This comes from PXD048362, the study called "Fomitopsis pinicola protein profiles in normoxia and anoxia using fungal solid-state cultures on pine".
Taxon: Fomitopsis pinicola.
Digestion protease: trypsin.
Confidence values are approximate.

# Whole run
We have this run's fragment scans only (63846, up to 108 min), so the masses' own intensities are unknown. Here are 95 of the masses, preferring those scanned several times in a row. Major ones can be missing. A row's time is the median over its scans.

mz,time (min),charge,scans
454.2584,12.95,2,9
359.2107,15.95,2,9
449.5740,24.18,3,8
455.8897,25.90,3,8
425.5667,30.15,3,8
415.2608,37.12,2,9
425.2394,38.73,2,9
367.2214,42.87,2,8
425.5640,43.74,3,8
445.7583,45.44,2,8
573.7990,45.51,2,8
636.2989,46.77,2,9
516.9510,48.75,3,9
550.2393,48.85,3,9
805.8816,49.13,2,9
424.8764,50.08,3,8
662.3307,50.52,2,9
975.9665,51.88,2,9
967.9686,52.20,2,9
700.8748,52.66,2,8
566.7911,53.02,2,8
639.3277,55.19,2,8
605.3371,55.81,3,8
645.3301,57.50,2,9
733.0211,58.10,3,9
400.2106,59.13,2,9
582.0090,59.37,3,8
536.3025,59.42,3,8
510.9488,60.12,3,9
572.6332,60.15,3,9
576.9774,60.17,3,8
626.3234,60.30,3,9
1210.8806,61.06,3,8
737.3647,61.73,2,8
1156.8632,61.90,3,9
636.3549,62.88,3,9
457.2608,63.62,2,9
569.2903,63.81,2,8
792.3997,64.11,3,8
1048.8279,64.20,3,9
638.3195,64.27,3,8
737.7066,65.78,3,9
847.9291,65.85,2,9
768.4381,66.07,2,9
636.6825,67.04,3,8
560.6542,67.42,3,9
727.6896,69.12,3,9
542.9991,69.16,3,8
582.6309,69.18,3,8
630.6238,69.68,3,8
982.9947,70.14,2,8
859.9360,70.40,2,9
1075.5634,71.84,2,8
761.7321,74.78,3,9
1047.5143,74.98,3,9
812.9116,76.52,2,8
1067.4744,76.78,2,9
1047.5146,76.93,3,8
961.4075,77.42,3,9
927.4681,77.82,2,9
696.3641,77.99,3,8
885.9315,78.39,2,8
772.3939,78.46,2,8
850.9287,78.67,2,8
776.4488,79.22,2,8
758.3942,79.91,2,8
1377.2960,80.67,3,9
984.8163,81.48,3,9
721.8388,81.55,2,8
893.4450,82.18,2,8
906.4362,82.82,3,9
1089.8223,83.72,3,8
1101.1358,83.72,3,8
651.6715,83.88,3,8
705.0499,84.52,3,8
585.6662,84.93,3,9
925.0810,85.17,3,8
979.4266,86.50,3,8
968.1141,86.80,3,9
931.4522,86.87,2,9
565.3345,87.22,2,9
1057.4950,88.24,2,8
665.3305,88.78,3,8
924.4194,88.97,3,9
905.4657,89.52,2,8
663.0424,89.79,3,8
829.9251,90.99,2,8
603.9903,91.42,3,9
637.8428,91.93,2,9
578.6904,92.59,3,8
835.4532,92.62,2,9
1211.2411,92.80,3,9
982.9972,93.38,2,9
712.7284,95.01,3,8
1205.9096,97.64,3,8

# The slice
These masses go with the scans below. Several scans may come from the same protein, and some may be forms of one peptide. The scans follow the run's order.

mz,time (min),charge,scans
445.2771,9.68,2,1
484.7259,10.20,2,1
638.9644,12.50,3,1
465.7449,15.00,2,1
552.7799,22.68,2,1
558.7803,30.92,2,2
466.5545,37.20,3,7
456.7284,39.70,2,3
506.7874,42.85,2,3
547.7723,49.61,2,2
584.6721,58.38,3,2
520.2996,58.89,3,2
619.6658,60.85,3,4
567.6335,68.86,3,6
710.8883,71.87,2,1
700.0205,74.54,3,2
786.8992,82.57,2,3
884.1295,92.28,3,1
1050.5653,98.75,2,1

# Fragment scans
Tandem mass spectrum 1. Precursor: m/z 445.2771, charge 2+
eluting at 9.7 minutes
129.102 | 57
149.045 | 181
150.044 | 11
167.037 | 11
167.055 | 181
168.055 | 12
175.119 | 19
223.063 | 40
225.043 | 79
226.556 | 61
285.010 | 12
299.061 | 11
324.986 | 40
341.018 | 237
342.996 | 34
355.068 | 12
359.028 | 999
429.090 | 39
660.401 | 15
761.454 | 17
Proposed sequence: KTGLSQKK
Reliability: 0.90
Annotation:
129.102 → y1-H2O
660.401 → y6
761.454 → y7

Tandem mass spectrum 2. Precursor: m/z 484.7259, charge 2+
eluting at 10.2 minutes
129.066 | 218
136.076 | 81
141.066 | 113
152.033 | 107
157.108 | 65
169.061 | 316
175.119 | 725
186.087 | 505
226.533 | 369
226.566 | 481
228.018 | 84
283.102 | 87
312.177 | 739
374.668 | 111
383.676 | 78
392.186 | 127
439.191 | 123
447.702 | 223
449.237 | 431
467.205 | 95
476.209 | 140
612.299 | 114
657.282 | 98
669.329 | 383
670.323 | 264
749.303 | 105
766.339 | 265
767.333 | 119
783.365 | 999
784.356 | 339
Proposed sequence: GQNGYHHR
Reliability: 0.99
Annotation:
136.076 → Y immonium
157.108 → y1-H2O
169.061 → b2-NH3
175.119 → y1
186.087 → b2
283.102 → b3-NH3
312.177 → y2
383.676 → y6-NH3^2+
392.186 → y6^2+
447.702 → y7-NH3^2+
449.237 → y3
476.209 → precursor-NH3^2+
612.299 → y4
669.329 → y5
766.339 → y6-NH3
783.365 → y6

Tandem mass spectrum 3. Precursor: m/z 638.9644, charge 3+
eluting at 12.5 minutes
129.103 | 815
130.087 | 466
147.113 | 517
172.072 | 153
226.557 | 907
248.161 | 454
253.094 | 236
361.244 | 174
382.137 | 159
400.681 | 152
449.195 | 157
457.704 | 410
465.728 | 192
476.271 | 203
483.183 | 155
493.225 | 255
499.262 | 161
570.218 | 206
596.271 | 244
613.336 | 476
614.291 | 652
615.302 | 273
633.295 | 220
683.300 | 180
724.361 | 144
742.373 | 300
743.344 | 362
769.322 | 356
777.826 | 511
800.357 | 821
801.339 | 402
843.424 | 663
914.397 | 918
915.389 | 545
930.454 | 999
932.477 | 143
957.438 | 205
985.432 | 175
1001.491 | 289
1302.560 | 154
Proposed sequence: IGRGDDEGNASTEHDITK
Reliability: 0.99
Annotation:
129.103 → y1-H2O
130.087 → y1-NH3
147.113 → y1
172.072 → int(GN)
248.161 → y2
253.094 → int(HD)
361.244 → y3
382.137 → int(EHD)
400.681 → b8^2+
449.195 → b9-NH3^2+
457.704 → b9^2+
465.728 → y8^2+
476.271 → y4
483.183 → int(TEHD)
493.225 → b10^2+
499.262 → b5
596.271 → b6-H2O
613.336 → y5
614.291 → b6
633.295 → precursor-NH3^3+
724.361 → y6-H2O
742.373 → y6
743.344 → b7
769.322 → b15-NH3^2+
777.826 → b15^2+
800.357 → b8
843.424 → y7
914.397 → b9
930.454 → y8
957.438 → a10
985.432 → b10
1001.491 → y9
1302.560 → b13

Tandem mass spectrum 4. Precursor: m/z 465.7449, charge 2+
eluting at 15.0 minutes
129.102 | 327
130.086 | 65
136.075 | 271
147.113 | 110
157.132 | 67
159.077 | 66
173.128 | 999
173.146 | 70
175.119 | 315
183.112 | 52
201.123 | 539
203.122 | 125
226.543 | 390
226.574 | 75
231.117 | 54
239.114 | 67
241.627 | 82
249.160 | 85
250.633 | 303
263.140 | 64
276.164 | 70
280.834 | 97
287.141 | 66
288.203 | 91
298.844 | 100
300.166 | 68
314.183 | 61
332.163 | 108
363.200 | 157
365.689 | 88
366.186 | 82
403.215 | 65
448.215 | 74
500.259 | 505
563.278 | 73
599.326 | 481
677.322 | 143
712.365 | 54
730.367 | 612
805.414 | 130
Proposed sequence: SLMVHTSR
Reliability: 0.99
Annotation:
173.128 → a2
175.119 → y1
183.112 → b2-H2O
201.123 → b2
203.122 → int(MV-CO)
231.117 → int(MV)
239.114 → int(HT)
241.627 → y4-H2O^2+
250.633 → y4^2+
300.166 → y5^2+
332.163 → b3
363.200 → y3
365.689 → y6^2+
500.259 → y4
599.326 → y5
730.367 → y6

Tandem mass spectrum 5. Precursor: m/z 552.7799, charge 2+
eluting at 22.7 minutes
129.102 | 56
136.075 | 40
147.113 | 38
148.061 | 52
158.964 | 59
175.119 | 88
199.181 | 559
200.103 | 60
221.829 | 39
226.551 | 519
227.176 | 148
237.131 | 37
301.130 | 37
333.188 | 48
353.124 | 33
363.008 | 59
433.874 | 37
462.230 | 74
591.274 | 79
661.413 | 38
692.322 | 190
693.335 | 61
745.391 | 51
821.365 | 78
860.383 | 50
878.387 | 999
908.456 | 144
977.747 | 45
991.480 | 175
Proposed sequence: LLGETEEGTR
Reliability: 0.99
Annotation:
175.119 → y1
199.181 → a2
227.176 → b2
333.188 → y3
462.230 → y4
591.274 → y5
692.322 → y6
821.365 → y7
860.383 → y8-H2O
878.387 → y8
991.480 → y9

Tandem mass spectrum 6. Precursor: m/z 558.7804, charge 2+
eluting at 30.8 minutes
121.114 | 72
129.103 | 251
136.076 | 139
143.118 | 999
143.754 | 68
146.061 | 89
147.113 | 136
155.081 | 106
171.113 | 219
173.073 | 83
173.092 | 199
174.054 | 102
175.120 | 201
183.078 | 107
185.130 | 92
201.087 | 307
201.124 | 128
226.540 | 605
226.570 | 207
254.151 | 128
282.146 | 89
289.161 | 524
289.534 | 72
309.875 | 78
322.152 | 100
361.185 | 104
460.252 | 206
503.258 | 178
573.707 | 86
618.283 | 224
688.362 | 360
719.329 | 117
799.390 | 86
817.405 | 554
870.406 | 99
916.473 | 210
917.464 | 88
Proposed sequence: EAVEEVVREG
Reliability: 0.99
Annotation:
173.092 → a2
183.078 → b2-H2O
201.087 → b2
282.146 → b3-H2O
361.185 → y3
460.252 → y4
688.362 → y6
799.390 → y7-H2O
817.405 → y7
916.473 → y8

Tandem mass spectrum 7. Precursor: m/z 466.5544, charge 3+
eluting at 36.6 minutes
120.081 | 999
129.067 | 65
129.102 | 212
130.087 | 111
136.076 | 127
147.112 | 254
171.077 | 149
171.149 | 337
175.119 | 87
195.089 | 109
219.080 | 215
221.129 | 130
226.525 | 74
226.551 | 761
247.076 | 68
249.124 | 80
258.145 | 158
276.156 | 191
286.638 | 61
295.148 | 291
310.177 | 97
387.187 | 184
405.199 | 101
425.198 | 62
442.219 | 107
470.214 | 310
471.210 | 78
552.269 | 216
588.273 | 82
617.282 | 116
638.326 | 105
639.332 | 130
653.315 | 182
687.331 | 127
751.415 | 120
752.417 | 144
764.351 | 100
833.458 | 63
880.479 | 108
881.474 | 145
Proposed sequence: FGHGAFQTFEEK
Reliability: 0.99
Annotation:
120.081 → F immonium
129.067 → int(GA)
129.102 → y1-H2O
130.087 → y1-NH3
147.112 → y1
195.089 → int(GH)
221.129 → int(TF-CO)
249.124 → int(TF)
258.145 → y2-H2O
276.156 → y2
387.187 → y3-H2O
405.199 → y3
442.219 → a5
470.214 → b5
552.269 → y4
588.273 → y10-H2O^2+
617.282 → b6
653.315 → y5
764.351 → y6-NH3

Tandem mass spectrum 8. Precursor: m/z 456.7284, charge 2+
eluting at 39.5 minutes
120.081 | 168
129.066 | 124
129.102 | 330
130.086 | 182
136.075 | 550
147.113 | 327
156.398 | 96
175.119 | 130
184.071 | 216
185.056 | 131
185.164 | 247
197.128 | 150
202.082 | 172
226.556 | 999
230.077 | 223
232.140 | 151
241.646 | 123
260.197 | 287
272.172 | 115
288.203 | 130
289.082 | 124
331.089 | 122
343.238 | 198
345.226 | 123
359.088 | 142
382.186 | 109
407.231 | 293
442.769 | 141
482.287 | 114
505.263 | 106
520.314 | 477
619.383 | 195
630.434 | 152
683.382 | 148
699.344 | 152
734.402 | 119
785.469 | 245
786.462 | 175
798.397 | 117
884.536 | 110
Proposed sequence: NDYLM(+15.99)LK
Reliability: 0.99
Annotation:
129.102 → y1-H2O
130.086 → y1-NH3
136.075 → Y immonium
147.113 → y1
202.082 → a2
230.077 → b2
260.197 → y2
407.231 → y3
520.314 → y4
619.383 → y5-CH4SO
683.382 → y5
734.402 → y6-CH4SO
798.397 → y6

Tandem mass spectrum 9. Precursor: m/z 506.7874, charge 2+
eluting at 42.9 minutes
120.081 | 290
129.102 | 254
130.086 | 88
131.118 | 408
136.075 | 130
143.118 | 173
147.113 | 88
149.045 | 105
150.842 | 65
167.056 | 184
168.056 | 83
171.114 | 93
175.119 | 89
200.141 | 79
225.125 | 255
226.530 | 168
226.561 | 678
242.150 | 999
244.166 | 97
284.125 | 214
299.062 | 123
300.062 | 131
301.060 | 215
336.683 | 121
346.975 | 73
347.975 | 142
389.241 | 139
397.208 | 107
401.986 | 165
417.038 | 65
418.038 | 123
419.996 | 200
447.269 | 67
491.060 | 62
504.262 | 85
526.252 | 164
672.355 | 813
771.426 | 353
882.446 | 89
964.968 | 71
Proposed sequence: LQVPADLEK
Reliability: 0.99
Annotation:
129.102 → y1-H2O
130.086 → y1-NH3
147.113 → y1
225.125 → b2-NH3
242.150 → b2
284.125 → int(PAD)
336.683 → y6^2+
389.241 → y3
397.208 → int(PADL)
504.262 → y4
526.252 → int(PADLE)
672.355 → y6
771.426 → y7
882.446 → y8-NH3

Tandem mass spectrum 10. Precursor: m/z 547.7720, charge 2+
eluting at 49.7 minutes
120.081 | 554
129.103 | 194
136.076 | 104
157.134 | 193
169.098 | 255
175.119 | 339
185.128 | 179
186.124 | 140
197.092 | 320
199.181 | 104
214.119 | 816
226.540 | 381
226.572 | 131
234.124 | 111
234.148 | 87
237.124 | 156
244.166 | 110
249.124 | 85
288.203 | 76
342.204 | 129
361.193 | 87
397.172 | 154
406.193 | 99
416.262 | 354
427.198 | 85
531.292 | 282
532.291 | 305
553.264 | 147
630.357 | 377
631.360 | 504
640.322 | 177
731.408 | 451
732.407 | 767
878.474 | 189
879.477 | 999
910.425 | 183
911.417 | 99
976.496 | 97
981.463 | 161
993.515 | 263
Proposed sequence: IADELFGDSK
Reliability: 0.99
Annotation:
120.081 → F immonium
129.103 → y1-H2O
157.134 → a2
185.128 → b2
234.148 → y2
406.193 → y4
553.264 → y5
910.425 → y8
981.463 → y9
Further peaks fit a co-eluting peptide: VNFTVDQIR (2+, m/z 546.30): y1 175.119, b2 214.119, y2 288.203, y3 416.262, y4 531.292, y6 731.408, y7 878.474

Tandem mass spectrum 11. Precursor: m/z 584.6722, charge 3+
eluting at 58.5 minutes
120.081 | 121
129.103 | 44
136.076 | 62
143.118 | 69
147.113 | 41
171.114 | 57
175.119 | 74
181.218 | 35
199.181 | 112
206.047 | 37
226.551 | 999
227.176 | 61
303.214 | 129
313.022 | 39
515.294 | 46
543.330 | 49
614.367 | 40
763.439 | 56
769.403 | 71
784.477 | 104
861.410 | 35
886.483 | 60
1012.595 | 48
Proposed sequence: ILSEQGINIGIVPDKR
Reliability: 0.90
Annotation:
175.119 → y1
199.181 → a2
227.176 → b2
303.214 → y2
515.294 → y4
614.367 → y5

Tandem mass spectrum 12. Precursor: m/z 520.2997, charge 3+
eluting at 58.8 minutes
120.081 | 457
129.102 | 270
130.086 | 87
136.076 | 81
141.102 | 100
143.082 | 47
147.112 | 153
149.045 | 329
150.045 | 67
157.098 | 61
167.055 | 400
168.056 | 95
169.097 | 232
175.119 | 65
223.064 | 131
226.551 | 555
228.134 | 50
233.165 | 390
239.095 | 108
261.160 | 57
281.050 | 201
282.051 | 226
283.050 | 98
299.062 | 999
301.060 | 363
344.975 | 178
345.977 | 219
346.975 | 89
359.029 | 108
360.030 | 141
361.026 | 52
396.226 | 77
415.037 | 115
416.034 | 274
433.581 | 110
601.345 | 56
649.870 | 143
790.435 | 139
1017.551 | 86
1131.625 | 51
Proposed sequence: FIPALNISKEDLAK
Reliability: 0.90
Annotation:
120.081 → F immonium
129.102 → y1-H2O
130.086 → y1-NH3
147.112 → y1
233.165 → a2
261.160 → b2
396.226 → int(PALN)
433.581 → y12^3+
601.345 → y11^2+
649.870 → y12^2+
790.435 → y7
1017.551 → y9

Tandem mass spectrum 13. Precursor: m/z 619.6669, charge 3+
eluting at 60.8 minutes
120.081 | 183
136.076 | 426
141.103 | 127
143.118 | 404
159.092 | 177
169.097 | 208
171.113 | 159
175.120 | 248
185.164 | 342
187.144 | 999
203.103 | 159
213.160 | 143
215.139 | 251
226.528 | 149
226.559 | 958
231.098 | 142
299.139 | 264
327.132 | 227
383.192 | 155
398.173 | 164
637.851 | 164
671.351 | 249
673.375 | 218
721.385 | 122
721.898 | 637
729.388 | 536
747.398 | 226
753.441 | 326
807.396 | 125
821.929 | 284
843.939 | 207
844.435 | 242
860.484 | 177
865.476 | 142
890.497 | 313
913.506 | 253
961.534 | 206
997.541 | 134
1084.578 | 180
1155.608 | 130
Proposed sequence: TLTTVWASHLSDELKR
Reliability: 0.99
Annotation:
159.092 → W immonium
175.120 → y1
187.144 → a2
215.139 → b2
671.351 → y11^2+
729.388 → y6-H2O
747.398 → y6
821.929 → y14^2+
860.484 → y7
997.541 → y8
1084.578 → y9
1155.608 → y10

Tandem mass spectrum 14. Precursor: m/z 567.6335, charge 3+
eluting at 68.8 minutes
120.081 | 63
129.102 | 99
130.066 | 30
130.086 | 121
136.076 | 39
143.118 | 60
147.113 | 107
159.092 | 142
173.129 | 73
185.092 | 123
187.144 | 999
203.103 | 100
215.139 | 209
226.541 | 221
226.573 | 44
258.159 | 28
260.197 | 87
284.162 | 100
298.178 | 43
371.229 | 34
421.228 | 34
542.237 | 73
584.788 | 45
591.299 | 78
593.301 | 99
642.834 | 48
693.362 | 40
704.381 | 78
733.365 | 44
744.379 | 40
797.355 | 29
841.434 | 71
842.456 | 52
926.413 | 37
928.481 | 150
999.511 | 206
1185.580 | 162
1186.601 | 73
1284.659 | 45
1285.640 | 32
Relative to scan 13, this peptide measures about 156.10 Da lighter. The peaks in common include scan 13's b2. Moved by the same mass: that scan's y6 to 591.299 (y5 here), y7 to 704.381 (y6 here), y8 to 841.434 (y7 here), y9 to 928.481 (y8 here), y10 to 999.511 (y9 here).
Proposed sequence: TLTTVWASHLSDELK
Reliability: 0.99
Annotation:
129.102 → y1-H2O
130.086 → y1-NH3
147.113 → y1
159.092 → W immonium
185.092 → int(TT-H2O)
187.144 → a2
203.103 → int(TT)
215.139 → b2
260.197 → y2
298.178 → b3-H2O
371.229 → y3-H2O
421.228 → y7^2+
584.788 → y10-NH3^2+
591.299 → y5
593.301 → y10^2+
642.834 → y11^2+
693.362 → y12^2+
704.381 → y6
841.434 → y7
928.481 → y8
999.511 → y9
1185.580 → y10
1284.659 → y11

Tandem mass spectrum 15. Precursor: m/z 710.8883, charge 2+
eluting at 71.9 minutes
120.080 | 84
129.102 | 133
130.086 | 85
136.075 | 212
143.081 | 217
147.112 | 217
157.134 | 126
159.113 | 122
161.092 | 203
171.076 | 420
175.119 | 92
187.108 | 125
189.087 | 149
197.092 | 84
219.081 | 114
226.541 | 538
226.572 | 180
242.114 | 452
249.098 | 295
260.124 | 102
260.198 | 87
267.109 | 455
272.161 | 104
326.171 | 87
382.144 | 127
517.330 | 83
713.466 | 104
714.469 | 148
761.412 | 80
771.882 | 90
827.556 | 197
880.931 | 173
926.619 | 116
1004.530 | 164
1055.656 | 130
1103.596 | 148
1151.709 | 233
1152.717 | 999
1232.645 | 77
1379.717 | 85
Proposed sequence: SVLTSGPVDFIASK
Reliability: 0.35
Also possible: PEEIKTAFSSAIK (confidence 0.10)
More than one sequence is compatible with the scan.
Annotation for the first candidate:
120.080 → F immonium
129.102 → y1-H2O
130.086 → y1-NH3
147.112 → y1
159.113 → a2
187.108 → b2
761.412 → y7-H2O

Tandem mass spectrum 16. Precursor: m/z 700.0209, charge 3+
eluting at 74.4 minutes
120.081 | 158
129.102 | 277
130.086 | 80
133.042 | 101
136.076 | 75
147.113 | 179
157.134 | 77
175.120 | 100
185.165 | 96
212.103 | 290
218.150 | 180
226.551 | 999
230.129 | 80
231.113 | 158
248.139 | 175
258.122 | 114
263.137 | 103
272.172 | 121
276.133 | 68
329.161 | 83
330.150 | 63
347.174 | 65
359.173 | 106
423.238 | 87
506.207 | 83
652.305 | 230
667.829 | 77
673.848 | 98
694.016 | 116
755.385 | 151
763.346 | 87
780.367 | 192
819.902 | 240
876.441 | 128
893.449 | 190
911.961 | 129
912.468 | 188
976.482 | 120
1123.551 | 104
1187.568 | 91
Proposed sequence: QFAIEYSGVRPDIMC(+57.02)IAK
Reliability: 0.90
Annotation:
120.081 → F immonium
129.102 → y1-H2O
130.086 → y1-NH3
133.042 → C(cam) immonium
136.076 → Y immonium
147.113 → y1
218.150 → y2
248.139 → a2
258.122 → b2-H2O
276.133 → b2
329.161 → b3-H2O
347.174 → b3
673.848 → y12^2+
694.016 → precursor-H2O^3+
755.385 → y13^2+
819.902 → y14^2+
876.441 → y15^2+
911.961 → y16^2+
912.468 → y16^2+ isotope
976.482 → b17^2+

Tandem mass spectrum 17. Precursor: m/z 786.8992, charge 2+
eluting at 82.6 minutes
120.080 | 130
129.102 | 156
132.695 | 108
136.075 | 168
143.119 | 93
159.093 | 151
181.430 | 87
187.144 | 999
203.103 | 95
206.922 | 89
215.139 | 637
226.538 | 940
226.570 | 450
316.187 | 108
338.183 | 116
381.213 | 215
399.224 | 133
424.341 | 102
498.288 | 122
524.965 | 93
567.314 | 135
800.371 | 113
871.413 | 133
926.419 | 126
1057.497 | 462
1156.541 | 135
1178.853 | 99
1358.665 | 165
Against scan 14, the neutral mass is about 128.09 Da lighter. Recurring here: that scan's b2. Moved by the same mass: scan 14's y8 to 800.371 (y7 here), y9 to 871.413 (y8 here), y10 to 1057.497 (y9 here).
Proposed sequence: TLTTVWASHLSDEL
Reliability: 0.90
Annotation:
159.093 → W immonium
187.144 → a2
203.103 → int(TT)
215.139 → b2
316.187 → b3
338.183 → int(SHL)
399.224 → b4-H2O
498.288 → b5-H2O
800.371 → y7
871.413 → y8
1057.497 → y9
1358.665 → y12

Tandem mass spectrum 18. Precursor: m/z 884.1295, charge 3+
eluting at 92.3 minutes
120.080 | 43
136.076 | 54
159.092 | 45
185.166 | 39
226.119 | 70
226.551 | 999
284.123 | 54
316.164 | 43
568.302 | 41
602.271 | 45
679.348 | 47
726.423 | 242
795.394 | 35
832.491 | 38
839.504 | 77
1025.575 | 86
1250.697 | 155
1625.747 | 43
Proposed sequence: ATEATGALPAFQQNPQWLPVNIAGR
Reliability: 0.60
Annotation:
120.080 → F immonium
159.092 → W immonium
284.123 → b3-H2O
316.164 → int(PAF)
602.271 → b7
726.423 → y7
839.504 → y8
1025.575 → y9
1250.697 → y11

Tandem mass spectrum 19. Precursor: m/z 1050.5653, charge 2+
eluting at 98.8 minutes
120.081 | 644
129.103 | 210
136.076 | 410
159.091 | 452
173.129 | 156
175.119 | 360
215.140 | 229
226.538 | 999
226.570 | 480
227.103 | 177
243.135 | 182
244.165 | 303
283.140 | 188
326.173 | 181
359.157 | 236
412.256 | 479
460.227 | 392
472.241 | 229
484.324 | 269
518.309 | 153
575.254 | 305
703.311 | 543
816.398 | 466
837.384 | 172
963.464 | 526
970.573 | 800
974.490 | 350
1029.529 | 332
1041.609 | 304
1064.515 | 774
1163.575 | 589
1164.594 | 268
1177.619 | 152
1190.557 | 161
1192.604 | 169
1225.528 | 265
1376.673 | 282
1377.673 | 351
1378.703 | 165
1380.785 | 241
Proposed sequence: DTAAIIVETVLGEGGYVPAPK
Reliability: 0.90
Annotation:
129.103 → y1-H2O
136.076 → Y immonium
244.165 → y2
359.157 → b4
412.256 → y4
472.241 → b5
974.490 → y10

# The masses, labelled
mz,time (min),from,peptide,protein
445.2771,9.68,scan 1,KTGLSQKK,60S ribosomal protein L3 (S8FN91)
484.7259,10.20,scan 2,GQNGYHHR,60S ribosomal protein L3 (S8FN91)
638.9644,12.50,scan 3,IGRGDDEGNASTEHDITK,60S ribosomal protein L3 (S8FN91)
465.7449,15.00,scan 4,SLMVHTSR,60S ribosomal protein L3 (S8FN91)
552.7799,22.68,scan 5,LLGETEEGTR,Carrier domain-containing protein (S8E041)
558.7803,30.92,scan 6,EAVEEVVREG,4-aminobutyrate aminotransferase (S8G2K4)
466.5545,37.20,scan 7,FGHGAFQTFEEK,60S ribosomal protein L3 (S8FN91)
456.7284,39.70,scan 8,NDYLM(+15.99)LK,60S ribosomal protein L3 (S8FN91)
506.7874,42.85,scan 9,LQVPADLEK,Dienelactone hydrolase domain-containing protein (S8E9J1)
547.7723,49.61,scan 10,IADELFGDSK,Dienelactone hydrolase domain-containing protein (S8E9J1)
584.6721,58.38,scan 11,ILSEQGINIGIVPDKR,Carrier domain-containing protein (S8E041)
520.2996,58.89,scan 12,FIPALNISKEDLAK,4-aminobutyrate aminotransferase (S8G2K4)
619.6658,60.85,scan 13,TLTTVWASHLSDELKR,60S ribosomal protein L3 (S8FN91)
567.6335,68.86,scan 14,TLTTVWASHLSDELK,60S ribosomal protein L3 (S8FN91)
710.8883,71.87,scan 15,SVLTSGPVDFIASK (only a guess),"Thioredoxin domain-containing protein (S8E0Q6), if the peptide is right"
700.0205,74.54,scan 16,QFAIEYSGVRPDIMC(+57.02)IAK,4-aminobutyrate aminotransferase (S8G2K4)
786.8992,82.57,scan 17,TLTTVWASHLSDEL,60S ribosomal protein L3 (S8FN91)
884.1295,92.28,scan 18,ATEATGALPAFQQNPQWLPVNIAGR (uncertain),"Carrier domain-containing protein (S8E041), if the peptide is right"
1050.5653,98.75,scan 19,DTAAIIVETVLGEGGYVPAPK,4-aminobutyrate aminotransferase (S8G2K4)

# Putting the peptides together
- Scans 1, 2, 3, 4, 7, 8, 13, 14 and 17: 9 peptides of 60S ribosomal protein L3 (FOMPIDRAFT_1022664, S8FN91, Fomitopsis schrenkii). These scans cover residues 101-116, 169-176, 269-276, 286-303, 320-326, 342-349 and 366-377 of its 388 residues.
- Scans 5 and 11: 2 peptides of Carrier domain-containing protein (FOMPIDRAFT_142780, S8E041, Fomitopsis schrenkii). These scans cover residues 142-157 and 284-293 of its 1040 residues. Scan 18 may belong here too.
- Scans 6, 12, 16 and 19: 4 peptides of 4-aminobutyrate aminotransferase (FOMPIDRAFT_38932, S8G2K4, Fomitopsis schrenkii). These scans cover residues 210-230, 262-279, 420-433 and 440-449 of its 449 residues.
- Scans 9 and 10: 2 peptides of Dienelactone hydrolase domain-containing protein (FOMPIDRAFT_97218, S8E9J1, Fomitopsis schrenkii). These scans cover residues 163-171 and 198-207 of its 254 residues.